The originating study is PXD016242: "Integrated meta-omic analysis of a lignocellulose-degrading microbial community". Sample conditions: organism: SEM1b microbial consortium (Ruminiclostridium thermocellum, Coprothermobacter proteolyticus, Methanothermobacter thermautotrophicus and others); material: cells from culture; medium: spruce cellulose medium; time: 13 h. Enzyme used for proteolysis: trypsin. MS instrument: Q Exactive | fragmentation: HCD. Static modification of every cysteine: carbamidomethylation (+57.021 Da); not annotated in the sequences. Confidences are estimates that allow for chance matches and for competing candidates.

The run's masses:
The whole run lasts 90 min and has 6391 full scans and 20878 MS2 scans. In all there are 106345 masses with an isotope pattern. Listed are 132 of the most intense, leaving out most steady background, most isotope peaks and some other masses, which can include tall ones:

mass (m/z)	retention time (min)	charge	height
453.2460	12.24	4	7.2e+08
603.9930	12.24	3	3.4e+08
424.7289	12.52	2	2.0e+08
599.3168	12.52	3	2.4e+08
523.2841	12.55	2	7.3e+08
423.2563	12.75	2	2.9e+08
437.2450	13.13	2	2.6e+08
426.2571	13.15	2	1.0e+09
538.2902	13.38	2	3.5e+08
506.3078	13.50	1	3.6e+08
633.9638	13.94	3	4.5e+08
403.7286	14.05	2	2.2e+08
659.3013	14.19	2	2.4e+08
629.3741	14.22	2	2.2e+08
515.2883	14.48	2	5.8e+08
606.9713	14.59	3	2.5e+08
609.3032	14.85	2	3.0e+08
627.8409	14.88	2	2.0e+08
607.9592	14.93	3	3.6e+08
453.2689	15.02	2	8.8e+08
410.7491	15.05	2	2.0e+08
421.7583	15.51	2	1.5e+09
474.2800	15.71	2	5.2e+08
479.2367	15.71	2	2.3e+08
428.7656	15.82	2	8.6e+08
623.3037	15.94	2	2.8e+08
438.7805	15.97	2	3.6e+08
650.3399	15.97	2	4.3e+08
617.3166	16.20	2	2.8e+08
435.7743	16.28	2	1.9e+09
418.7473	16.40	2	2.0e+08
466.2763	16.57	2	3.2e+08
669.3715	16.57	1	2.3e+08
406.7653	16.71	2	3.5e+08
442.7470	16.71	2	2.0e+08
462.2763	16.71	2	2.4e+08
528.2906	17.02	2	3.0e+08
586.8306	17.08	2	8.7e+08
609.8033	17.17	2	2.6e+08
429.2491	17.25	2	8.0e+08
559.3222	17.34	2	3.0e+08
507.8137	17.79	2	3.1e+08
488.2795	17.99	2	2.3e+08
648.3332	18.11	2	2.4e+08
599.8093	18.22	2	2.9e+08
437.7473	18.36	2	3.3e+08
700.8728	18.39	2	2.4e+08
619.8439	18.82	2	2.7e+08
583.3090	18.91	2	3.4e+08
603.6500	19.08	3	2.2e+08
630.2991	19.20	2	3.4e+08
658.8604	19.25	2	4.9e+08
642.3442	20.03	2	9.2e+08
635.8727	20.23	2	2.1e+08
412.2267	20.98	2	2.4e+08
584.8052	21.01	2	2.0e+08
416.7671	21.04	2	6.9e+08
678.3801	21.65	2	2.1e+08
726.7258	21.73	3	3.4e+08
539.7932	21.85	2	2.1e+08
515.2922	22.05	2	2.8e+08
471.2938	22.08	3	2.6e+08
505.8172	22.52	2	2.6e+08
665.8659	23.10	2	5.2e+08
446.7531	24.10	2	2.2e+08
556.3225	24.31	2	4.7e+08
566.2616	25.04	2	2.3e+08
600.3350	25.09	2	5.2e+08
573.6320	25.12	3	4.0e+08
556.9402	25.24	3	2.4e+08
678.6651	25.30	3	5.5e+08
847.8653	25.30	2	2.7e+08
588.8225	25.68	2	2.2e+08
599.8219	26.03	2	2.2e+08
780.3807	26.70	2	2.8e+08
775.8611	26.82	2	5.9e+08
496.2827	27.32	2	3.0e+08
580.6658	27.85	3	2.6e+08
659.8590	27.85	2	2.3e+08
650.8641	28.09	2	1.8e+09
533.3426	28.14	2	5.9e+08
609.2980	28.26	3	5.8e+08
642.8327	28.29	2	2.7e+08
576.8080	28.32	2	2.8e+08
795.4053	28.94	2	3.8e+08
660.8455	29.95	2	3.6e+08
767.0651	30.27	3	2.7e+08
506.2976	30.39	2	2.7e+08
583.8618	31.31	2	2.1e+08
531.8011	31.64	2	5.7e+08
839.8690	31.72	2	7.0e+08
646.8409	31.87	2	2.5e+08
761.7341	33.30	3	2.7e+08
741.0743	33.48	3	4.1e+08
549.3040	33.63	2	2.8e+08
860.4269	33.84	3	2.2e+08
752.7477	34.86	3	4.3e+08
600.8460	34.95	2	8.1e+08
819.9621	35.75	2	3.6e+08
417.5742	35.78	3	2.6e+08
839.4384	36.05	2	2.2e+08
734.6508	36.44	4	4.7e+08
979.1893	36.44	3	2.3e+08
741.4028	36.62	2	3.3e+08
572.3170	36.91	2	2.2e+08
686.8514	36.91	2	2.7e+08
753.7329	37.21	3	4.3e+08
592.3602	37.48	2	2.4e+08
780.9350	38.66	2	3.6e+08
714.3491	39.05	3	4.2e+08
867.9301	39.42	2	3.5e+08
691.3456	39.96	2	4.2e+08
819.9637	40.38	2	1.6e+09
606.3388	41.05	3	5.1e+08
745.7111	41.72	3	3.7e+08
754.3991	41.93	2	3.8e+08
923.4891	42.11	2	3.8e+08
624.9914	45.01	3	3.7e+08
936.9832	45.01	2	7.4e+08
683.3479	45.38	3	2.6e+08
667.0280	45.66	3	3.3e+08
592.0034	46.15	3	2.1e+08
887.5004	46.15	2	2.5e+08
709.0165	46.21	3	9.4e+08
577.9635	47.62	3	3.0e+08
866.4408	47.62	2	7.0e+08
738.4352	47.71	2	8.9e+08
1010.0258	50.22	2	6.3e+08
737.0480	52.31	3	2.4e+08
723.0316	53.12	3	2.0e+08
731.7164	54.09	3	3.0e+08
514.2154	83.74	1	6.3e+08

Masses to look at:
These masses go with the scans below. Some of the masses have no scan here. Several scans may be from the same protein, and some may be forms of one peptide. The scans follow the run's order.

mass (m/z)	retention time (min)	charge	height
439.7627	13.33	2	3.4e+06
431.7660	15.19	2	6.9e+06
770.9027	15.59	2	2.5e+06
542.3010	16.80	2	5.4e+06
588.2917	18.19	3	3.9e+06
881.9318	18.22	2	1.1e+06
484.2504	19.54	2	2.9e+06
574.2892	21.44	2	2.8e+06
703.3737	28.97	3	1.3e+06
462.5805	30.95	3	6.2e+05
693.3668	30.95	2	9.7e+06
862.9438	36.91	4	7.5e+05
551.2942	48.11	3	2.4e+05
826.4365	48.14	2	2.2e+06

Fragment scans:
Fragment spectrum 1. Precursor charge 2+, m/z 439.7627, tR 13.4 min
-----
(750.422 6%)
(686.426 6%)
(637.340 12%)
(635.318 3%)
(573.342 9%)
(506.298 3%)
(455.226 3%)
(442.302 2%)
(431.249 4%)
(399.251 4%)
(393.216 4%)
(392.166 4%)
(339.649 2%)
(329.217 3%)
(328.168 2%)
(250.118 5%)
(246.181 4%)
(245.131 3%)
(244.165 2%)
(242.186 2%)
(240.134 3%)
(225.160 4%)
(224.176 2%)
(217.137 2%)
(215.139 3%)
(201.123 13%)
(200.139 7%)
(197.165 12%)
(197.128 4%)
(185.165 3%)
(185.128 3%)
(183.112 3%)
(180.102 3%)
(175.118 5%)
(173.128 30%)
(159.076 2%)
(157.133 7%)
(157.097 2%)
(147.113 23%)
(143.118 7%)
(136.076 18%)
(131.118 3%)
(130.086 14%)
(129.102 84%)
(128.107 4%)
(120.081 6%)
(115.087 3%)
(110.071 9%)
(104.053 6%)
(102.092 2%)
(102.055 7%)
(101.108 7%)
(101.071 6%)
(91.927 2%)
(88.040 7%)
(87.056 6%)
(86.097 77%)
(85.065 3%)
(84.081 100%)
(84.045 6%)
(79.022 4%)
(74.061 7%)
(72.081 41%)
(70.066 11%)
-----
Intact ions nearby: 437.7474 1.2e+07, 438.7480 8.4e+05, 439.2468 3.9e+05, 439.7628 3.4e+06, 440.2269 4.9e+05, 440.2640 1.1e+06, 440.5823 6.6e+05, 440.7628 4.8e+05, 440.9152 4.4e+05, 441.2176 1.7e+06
Fragment matches:
72.081 immonium V
84.081 immonium K-NH3
86.097 immonium L/I
101.108 a1
104.053 immonium M
129.102 y1-H2O
130.086 y1-NH3
147.113 y1
224.176 b2-H2O
225.160 b2-NH3
242.186 b2
246.181 y2
329.217 y3-CH4SO
392.166 internal MLM(ox)
393.216 y3
431.249 precursor-NH3 2+
442.302 y4-CH4SO
506.298 y4
573.342 y5-CH4SO
637.340 y5
686.426 y6-CH4SO
750.422 y6
Top candidate: KIMLM(ox)VK, secure, 99%
Protein: 6-phosphogluconate dehydrogenase, decarboxylating (gnd, L7VV64, Thermoclostridium stercorarium)

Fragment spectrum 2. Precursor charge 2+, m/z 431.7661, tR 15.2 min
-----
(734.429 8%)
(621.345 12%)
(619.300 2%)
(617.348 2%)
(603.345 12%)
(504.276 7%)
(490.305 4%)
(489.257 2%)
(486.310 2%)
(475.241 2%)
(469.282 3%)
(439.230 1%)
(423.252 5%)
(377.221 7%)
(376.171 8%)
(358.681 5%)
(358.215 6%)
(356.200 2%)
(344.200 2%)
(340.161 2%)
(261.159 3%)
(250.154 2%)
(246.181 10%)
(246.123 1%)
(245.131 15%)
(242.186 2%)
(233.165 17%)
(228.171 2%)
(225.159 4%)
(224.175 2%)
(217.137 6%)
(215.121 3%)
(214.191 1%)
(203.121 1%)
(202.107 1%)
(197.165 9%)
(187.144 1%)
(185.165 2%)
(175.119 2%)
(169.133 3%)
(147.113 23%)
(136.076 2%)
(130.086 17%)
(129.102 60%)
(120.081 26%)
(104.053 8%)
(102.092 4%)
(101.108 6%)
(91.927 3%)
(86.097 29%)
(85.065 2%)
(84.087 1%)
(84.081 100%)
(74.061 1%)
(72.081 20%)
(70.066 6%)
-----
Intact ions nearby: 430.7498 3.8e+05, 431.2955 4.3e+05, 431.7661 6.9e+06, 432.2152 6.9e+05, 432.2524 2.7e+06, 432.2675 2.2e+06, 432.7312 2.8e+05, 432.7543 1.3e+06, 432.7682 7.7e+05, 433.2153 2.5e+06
Relative to scan 1, this peptide measures about 15.99 Da lighter. Recurring here: scan 1's b2, y1 and y2. Shifted by that mass: scan 1's y3 to 377.221, y4 to 490.305, y5 to 621.345, y6 to 734.429.
Fragment matches:
72.081 immonium V
84.081 immonium K-NH3
86.097 immonium L/I
101.108 a1
104.053 immonium M
129.102 y1-H2O
130.086 y1-NH3
147.113 y1
214.191 a2
224.175 b2-H2O
225.159 b2-NH3
228.171 y2-H2O
242.186 b2
246.181 y2
344.200 internal LMV
356.200 b3-NH3
358.215 internal IML
376.171 internal MLM
377.221 y3
423.252 precursor-NH3 2+
469.282 b4-NH3
475.241 internal MLMV
486.310 b4
489.257 internal IMLM
490.305 y4
617.348 b5
621.345 y5
734.429 y6
Top candidate: KIMLMVK, secure, 99%
Protein: 6-phosphogluconate dehydrogenase, decarboxylating (gnd, L7VV64, Thermoclostridium stercorarium)

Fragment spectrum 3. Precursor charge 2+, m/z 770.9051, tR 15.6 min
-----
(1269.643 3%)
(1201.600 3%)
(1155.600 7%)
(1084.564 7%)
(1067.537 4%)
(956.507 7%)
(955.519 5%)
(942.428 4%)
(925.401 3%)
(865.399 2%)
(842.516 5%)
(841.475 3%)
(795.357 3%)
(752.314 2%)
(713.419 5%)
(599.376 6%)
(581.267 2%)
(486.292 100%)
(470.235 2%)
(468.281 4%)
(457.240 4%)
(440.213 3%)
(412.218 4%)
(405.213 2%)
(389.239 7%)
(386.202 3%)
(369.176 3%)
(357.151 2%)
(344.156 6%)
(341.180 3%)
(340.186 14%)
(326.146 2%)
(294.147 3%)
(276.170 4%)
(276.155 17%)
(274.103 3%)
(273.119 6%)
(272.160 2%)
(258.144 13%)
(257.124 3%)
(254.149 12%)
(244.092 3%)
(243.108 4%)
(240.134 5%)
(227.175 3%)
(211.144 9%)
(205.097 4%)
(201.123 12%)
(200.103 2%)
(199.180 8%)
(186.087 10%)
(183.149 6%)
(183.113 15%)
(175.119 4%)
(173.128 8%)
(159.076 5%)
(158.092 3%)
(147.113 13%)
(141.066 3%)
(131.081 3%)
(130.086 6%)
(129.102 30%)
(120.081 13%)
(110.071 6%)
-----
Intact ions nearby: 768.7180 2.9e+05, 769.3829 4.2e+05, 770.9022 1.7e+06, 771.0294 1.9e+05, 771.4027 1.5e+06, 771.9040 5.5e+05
Fragment matches:
129.102 y1-H2O
130.086 y1-NH3
131.081 internal SA-CO
141.066 internal SA-H2O
147.113 y1
158.092 internal AN-CO
159.076 internal SA
173.128 a2
183.113 b2-H2O
183.149 internal IP-CO
186.087 internal AN
200.103 internal AQ
201.123 b2
211.144 internal IP
243.108 internal QN
254.149 b3-H2O
257.124 internal ANA
258.144 y2-H2O
272.160 b3
273.119 internal SAN
276.155 y2
340.186 internal PLE
344.156 internal SANA
357.151 internal NQN
369.176 b4-NH3
386.202 b4
389.239 y3
440.213 b5-NH3
457.240 b5
468.281 y4-H2O
470.235 internal NQNI
486.292 y4
599.376 y5
713.419 y6
841.475 y7
955.519 y8
Top candidate: LSANAQNQNIPLEK as its M+1 isotope, probable, 90%
Protein: DUF438 domain-containing protein (Cthe_1509, A3DFK8, Acetivibrio thermocellus)

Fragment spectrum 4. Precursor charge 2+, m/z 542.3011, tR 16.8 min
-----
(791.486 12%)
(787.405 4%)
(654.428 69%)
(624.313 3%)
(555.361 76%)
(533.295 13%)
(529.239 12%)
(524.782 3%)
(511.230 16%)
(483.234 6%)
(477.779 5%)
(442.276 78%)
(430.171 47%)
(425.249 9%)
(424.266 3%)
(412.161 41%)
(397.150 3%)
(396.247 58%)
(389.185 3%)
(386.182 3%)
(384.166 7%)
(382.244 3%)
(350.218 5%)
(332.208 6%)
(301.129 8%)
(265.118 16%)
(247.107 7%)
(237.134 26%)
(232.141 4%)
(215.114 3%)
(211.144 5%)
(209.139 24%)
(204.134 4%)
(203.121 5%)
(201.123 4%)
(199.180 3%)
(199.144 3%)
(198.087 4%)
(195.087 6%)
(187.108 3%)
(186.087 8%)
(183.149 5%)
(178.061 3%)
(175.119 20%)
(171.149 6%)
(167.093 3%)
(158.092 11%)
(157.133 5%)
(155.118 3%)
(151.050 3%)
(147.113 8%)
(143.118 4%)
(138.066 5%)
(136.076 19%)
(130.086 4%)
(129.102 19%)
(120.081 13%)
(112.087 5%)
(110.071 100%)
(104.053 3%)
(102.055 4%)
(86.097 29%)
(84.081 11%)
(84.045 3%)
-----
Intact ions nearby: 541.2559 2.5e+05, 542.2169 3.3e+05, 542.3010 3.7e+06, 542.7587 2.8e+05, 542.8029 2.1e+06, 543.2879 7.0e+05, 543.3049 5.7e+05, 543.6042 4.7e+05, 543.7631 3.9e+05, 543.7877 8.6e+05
Fragment matches:
84.045 immonium E-H2O
86.097 immonium L/I
102.055 a1
110.071 immonium H
112.087 immonium R-NH3
136.076 immonium Y
158.092 y1-NH3
175.119 y1
183.149 internal IP-CO
209.139 internal HV-CO
211.144 internal IP
215.114 y2-NH3
232.141 y2
237.134 internal HV
265.118 a2
301.129 internal YH
350.218 internal HVI
396.247 y7 2+
412.161 b3-H2O
424.266 y4-H2O
425.249 y4-NH3
430.171 b3
442.276 y4
477.779 y8 2+
511.230 b4-H2O
529.239 b4
533.295 precursor-H2O 2+
555.361 y5
624.313 b5-H2O
654.428 y6
791.486 y7
Top candidate: EYHVIPLGR, secure, 99%
Protein: UDP-galactopyranose mutase (glf, B5Y7Q4, Coprothermobacter proteolyticus)

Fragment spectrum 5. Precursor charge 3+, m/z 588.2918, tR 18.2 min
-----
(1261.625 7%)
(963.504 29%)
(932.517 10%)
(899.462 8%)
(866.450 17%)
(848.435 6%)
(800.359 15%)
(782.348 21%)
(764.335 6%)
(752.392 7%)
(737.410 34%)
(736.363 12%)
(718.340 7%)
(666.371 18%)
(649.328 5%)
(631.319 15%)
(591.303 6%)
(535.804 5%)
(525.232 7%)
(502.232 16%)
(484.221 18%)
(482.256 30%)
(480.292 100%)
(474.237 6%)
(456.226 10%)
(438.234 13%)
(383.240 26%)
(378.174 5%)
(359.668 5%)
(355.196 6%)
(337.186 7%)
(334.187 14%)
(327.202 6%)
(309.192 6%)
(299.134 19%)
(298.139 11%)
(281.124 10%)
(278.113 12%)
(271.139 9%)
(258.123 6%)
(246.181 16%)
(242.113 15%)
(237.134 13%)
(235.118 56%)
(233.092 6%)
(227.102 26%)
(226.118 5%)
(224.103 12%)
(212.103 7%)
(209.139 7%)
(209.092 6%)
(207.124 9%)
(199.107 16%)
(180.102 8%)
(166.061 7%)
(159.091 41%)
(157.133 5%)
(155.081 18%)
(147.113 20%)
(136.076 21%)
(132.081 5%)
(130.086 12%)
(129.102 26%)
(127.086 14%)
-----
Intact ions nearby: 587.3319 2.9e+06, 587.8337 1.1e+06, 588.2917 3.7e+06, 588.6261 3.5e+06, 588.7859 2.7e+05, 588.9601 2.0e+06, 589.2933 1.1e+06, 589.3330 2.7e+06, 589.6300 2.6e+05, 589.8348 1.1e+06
Fragment matches:
127.086 a2
129.102 y1-H2O
130.086 y1-NH3
147.113 y1
155.081 b2
159.091 immonium W
199.107 internal PE-CO
207.124 internal PH-CO
209.092 internal PE-H2O
209.139 internal HV-CO
212.103 internal PGG
224.103 b3-H2O
227.102 internal PE
235.118 internal PH
237.134 internal HV
242.113 b3
246.181 y2
258.123 internal AW
298.139 internal PEA
299.134 internal PGGS
327.202 a4
334.187 internal PHV
337.186 b4-H2O
355.196 b4
383.240 y3
438.234 b5-CH4SO
474.237 a5
480.292 y4
482.256 y8 2+
484.221 b5-H2O
502.232 b5
525.232 internal PGGSPE
631.319 y12 2+
649.328 b8-CH4SO
666.371 y5
736.363 b9-CH4SO
737.410 y6
782.348 b9-H2O
800.359 b9
848.435 y7-H2O
866.450 y7
963.504 y8
1261.625 y12
Top candidate: GPSLM(ox)PGGSPEAWPHVK, secure, 99%
Protein: 6-phosphogluconate dehydrogenase, decarboxylating (gnd, L7VV64, Thermoclostridium stercorarium)

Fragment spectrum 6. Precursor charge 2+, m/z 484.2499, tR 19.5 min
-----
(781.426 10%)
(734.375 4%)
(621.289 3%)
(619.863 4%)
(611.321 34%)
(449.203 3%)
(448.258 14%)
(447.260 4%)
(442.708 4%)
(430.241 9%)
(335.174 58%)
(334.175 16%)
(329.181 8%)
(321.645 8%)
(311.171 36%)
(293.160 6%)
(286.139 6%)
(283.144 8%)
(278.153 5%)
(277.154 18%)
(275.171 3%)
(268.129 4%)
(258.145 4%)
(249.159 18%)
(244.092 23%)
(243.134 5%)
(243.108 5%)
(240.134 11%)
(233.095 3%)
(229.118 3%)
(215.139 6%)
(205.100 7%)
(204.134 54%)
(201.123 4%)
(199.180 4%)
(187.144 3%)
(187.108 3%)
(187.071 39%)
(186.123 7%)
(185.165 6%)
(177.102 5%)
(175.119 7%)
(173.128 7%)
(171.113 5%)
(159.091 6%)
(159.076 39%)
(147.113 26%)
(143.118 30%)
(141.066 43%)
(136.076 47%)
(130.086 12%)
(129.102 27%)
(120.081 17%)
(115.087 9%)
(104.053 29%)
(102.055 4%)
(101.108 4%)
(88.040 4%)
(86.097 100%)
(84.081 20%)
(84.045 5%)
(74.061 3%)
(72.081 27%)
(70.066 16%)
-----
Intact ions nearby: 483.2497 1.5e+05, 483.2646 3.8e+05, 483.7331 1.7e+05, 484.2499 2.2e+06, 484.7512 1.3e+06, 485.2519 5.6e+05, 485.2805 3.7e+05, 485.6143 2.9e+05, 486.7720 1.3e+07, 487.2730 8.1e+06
Fragment matches:
84.081 immonium K-NH3
86.097 immonium L/I
88.040 immonium D
101.108 immonium K
104.053 immonium M
129.102 y1-H2O
130.086 y1-NH3
136.076 immonium Y
143.118 internal GI-CO
147.113 y1
159.076 a2
171.113 internal GI
186.123 y2-H2O
187.071 b2
187.108 y2-NH3
204.134 y2
244.092 b3
249.159 internal IY-CO
277.154 internal IY
286.139 internal DGI
334.175 internal GIY
335.174 y3
447.260 internal GIYI
448.258 y4
449.203 internal DGIY
611.321 y5
781.426 y7
Top candidate: ADGIYIMGK, secure, 99%
Protein: UDP-galactopyranose mutase (glf, B5Y7Q4, Coprothermobacter proteolyticus)

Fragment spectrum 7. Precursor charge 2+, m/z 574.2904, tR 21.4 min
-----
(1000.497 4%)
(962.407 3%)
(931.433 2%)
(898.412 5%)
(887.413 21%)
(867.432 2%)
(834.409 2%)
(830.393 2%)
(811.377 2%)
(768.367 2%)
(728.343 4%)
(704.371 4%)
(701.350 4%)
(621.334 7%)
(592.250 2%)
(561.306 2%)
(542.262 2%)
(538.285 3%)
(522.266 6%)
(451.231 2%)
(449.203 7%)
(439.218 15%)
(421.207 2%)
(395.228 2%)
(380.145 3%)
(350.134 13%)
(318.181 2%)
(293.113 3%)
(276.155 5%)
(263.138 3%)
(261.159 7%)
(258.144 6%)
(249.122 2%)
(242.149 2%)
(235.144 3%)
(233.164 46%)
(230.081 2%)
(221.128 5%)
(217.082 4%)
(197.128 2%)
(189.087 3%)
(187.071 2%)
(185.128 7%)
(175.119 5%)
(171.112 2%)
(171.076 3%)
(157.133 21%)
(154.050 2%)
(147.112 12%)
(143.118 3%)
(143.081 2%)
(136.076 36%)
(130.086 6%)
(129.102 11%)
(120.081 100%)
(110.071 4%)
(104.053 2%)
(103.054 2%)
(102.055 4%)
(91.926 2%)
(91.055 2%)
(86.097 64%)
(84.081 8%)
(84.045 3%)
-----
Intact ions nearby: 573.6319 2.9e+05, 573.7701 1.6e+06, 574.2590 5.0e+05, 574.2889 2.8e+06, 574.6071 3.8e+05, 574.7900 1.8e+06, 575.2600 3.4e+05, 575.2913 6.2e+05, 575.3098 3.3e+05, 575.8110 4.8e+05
Fragment matches:
84.045 immonium E-H2O
84.081 immonium K-NH3
86.097 immonium L/I
102.055 immonium E
120.081 immonium F
129.102 y1-H2O
130.086 y1-NH3
136.076 immonium Y
143.118 internal LG-CO
147.112 y1
171.112 internal LG
187.071 internal GE
233.164 a2
235.144 internal YV-CO
258.144 y2-H2O
261.159 b2
263.138 internal YV
276.155 y2
293.113 internal EY
318.181 b3
350.134 internal GEY
421.207 y3-H2O
439.218 y3
449.203 internal GEYV
538.285 y4
701.350 y5
830.393 y6
887.413 y7
1000.497 y8
Top candidate: FLGEYVYEK, probable, 90%
Protein: UDP-galactopyranose mutase (glf, B5Y7Q4, Coprothermobacter proteolyticus)
Likely co-fragmented peptide: ALSM(ox)WM(ox)TFK (2+), giving b2 185.128, y3 395.228, y4 542.262, y5 728.343, y7 962.407

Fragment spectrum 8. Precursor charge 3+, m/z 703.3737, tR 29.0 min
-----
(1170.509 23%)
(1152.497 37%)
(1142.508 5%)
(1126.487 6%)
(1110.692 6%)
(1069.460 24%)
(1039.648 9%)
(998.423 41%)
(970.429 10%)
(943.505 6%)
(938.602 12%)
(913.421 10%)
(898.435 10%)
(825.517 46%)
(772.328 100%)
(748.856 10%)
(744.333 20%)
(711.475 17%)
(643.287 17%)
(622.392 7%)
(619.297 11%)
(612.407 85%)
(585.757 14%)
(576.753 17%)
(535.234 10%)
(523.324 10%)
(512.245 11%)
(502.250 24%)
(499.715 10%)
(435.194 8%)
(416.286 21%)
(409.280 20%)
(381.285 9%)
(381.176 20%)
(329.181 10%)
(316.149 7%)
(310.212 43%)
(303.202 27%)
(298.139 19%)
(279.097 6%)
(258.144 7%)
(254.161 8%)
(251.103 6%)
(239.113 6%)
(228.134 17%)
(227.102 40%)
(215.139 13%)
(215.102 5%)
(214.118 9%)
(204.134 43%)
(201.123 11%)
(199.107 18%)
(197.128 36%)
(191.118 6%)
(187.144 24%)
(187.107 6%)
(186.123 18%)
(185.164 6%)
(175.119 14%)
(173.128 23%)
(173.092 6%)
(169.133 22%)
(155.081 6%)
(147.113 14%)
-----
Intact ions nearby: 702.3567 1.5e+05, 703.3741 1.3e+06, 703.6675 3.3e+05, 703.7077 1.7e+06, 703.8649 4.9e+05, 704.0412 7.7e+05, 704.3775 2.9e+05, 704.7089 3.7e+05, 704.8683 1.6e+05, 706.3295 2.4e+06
Fragment matches:
147.113 y1
155.081 internal AT-H2O
169.133 internal VP-CO
173.092 internal AT
186.123 y2-H2O
187.107 y2-NH3
187.144 internal TI-CO
197.128 internal VP
199.107 internal PE-CO
204.134 y2
214.118 internal NV
215.139 internal TI
227.102 internal PE
228.134 internal IN
254.161 b2
298.139 internal PEA
303.202 y3
310.212 internal PVL
329.181 internal TIN
409.280 internal VPVL
416.286 y4
435.194 b7 2+
499.715 b8 2+
512.245 b4
535.234 b9 2+
576.753 b10-H2O 2+
585.757 b10 2+
612.407 y6
643.287 b5
711.475 y7
744.333 a6
748.856 b13 2+
772.328 b6
825.517 y8
938.602 y9
970.429 a8
998.423 b8
1039.648 y10
1069.460 b9
1110.692 y11
1142.508 a10
1152.497 b10-H2O
1170.509 b10
Top candidate: RPEEMEPEATINVPVLVGK, secure, 99%
Protein: UDP-galactopyranose mutase (glf, B5Y7Q4, Coprothermobacter proteolyticus)

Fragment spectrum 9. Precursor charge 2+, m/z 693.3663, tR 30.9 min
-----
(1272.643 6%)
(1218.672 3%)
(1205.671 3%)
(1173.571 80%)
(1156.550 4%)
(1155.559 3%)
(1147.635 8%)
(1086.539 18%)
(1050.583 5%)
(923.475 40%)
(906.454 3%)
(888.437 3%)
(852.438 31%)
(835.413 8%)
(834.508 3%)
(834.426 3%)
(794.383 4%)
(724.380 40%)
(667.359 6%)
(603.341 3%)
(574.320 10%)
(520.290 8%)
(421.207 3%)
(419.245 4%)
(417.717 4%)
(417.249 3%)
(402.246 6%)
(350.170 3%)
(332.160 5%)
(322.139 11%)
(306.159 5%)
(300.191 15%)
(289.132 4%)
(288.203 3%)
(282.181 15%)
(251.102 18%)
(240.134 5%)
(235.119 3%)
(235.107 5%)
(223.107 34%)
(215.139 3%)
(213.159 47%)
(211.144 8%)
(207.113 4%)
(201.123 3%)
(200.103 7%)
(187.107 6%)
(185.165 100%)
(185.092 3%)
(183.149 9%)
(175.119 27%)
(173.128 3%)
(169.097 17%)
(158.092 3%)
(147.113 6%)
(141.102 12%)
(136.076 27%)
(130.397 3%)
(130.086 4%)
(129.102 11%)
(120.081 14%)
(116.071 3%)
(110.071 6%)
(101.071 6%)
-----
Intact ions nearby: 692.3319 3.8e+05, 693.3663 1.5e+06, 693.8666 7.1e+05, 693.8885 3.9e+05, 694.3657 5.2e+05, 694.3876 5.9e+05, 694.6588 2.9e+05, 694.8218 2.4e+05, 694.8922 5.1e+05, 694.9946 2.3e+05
Fragment matches:
101.071 immonium Q
120.081 immonium F
136.076 immonium Y
158.092 y1-NH3
169.097 internal VS-H2O
175.119 y1
185.165 a2
187.107 internal VS
200.103 internal AQ
207.113 internal YA-CO
213.159 b2
215.139 internal TL
223.107 internal SY-CO
235.107 internal YA
251.102 internal SY
282.181 b3-H2O
289.132 y2-NH3
300.191 b3
306.159 y2
322.139 internal SYA
332.160 internal VSY-H2O
350.170 internal VSY
417.717 y7-H2O 2+
419.245 y3
421.207 internal VSYA
520.290 y4
667.359 y5
724.380 y6
834.426 y7-H2O
835.413 y7-NH3
852.438 y7
906.454 y8-NH3
923.475 y8
1086.539 y9
1155.559 y10-H2O
1156.550 y10-NH3
1173.571 y10
1272.643 y11
Top candidate: IVSYAQGFTLMR, secure, 99%
Protein: 6-phosphogluconate dehydrogenase, decarboxylating (gnd, L7VV64, Thermoclostridium stercorarium)

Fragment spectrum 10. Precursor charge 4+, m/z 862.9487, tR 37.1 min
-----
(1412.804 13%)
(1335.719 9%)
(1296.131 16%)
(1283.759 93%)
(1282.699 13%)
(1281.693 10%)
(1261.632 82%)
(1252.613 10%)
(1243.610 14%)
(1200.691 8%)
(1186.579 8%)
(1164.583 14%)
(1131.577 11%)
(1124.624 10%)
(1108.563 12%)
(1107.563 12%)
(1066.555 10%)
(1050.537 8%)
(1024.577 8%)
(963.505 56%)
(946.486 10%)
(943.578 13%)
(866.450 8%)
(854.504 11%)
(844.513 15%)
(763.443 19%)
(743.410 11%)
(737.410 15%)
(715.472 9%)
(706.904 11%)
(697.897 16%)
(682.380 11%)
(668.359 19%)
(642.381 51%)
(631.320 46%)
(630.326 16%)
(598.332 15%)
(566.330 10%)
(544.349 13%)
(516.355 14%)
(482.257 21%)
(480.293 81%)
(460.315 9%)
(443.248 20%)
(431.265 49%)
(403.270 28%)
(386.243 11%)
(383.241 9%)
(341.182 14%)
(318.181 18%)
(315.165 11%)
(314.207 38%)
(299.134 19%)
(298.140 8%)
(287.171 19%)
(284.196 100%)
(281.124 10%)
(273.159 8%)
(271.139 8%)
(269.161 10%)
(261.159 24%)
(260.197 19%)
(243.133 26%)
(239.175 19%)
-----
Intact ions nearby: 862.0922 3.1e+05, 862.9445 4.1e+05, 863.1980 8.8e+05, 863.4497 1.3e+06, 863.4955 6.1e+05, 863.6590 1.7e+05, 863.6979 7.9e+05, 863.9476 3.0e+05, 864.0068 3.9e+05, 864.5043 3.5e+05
Compared with scan 5, the neutral mass is about 1685.91 Da heavier. The peaks in common include that scan's y3, y4, y6, y7, y8, y8 2+, y12 and y12 2+.
Fragment matches:
284.196 b3
298.140 internal PEA
299.134 internal PGGS
315.165 internal GTGV
383.241 y3
480.293 y4
482.257 y8 2+
631.320 y12 2+
737.410 y6
866.450 y7
946.486 y8-NH3
963.505 y8
1050.537 y9
1107.563 y10
1108.563 y10 M+1
1164.583 y11
1261.632 y12
Top candidate: GLLYIGTGVSGGEEGALKGPSLMPGGSPEAWPHVK, probable, 90%
Protein: 6-phosphogluconate dehydrogenase, decarboxylating (gnd, L7VV64, Thermoclostridium stercorarium)

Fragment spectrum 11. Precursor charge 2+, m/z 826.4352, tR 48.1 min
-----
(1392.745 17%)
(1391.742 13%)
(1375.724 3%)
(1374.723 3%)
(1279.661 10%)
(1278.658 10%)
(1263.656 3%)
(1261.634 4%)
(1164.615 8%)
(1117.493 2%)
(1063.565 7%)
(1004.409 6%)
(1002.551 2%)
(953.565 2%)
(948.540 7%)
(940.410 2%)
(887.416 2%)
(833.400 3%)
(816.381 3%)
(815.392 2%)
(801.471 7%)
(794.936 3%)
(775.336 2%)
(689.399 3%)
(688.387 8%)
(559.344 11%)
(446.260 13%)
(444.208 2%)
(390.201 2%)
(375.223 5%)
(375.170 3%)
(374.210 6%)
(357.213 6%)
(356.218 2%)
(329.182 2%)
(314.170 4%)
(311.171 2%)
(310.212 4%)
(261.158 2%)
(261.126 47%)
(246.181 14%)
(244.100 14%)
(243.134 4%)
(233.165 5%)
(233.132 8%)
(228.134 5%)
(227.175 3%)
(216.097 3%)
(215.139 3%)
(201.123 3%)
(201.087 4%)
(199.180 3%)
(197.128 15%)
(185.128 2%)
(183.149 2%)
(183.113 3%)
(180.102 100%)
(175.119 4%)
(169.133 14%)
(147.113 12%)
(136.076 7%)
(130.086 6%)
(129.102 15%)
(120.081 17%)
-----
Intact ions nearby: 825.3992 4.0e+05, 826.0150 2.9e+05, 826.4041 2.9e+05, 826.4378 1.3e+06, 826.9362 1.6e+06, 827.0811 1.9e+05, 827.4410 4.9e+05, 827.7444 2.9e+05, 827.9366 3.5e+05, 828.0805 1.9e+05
Fragment matches:
120.081 immonium F
129.102 y1-H2O
130.086 y1-NH3
147.113 y1
185.128 internal LA
197.128 b2-CH4SO
201.087 internal AE
215.139 internal LE-CO
216.097 internal NT
228.134 internal LN
233.132 a2
233.165 internal FL-CO
243.134 internal LE
246.181 y2
261.126 b2
261.158 internal FL
310.212 b3-CH4SO
311.171 internal LNT-H2O
314.170 internal ELA
329.182 internal LNT
356.218 internal LEL
357.213 y3-H2O
374.210 b3
375.170 internal M(ox)LN
375.223 y3
390.201 internal FLE
444.208 internal LNTD
446.260 y4
559.344 y5
688.387 y6
801.471 y7
948.540 y8
1063.565 y9
1164.615 y10
1261.634 y11-NH3
1278.658 y11
1279.661 y11 M+1
1374.723 y12-NH3
1375.724 y12-NH3 M+1
1391.742 y12
1392.745 y12 M+1
Top candidate: LM(ox)LNTDFLELAEVK, secure, 99%
Protein: UDP-galactopyranose mutase (glf, B5Y7Q4, Coprothermobacter proteolyticus)

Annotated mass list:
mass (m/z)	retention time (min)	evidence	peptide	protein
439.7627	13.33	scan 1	KIMLM(ox)VK	gnd
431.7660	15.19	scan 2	KIMLMVK	gnd
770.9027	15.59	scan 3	LSANAQNQNIPLEK as its M+1 isotope	DUF438 domain-containing protein (A3DFK8)
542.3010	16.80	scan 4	EYHVIPLGR	glf
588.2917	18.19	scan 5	GPSLM(ox)PGGSPEAWPHVK	gnd
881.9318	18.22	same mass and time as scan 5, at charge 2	GPSLM(ox)PGGSPEAWPHVK	gnd
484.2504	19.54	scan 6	ADGIYIMGK	glf
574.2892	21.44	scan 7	FLGEYVYEK	glf
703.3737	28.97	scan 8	RPEEMEPEATINVPVLVGK	glf
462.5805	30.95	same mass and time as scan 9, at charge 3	IVSYAQGFTLMR	gnd
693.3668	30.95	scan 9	IVSYAQGFTLMR	gnd
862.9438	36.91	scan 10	GLLYIGTGVSGGEEGALKGPSLMPGGSPEAWPHVK	gnd
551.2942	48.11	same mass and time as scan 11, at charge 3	LM(ox)LNTDFLELAEVK	glf
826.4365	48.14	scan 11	LM(ox)LNTDFLELAEVK	glf

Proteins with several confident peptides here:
- Scans 1, 2, 5, 9 and 10: 4 peptides of 6-phosphogluconate dehydrogenase, decarboxylating (gnd, L7VV64, Thermoclostridium stercorarium). These scans cover residues 70-76, 120-154 and 331-342 of its 483 residues.
- Scans 4, 6, 7, 8 and 11: 5 peptides of UDP-galactopyranose mutase (glf, B5Y7Q4, Coprothermobacter proteolyticus). These scans cover residues 143-151, 164-182, 214-236 and 346-354 of its 379 residues.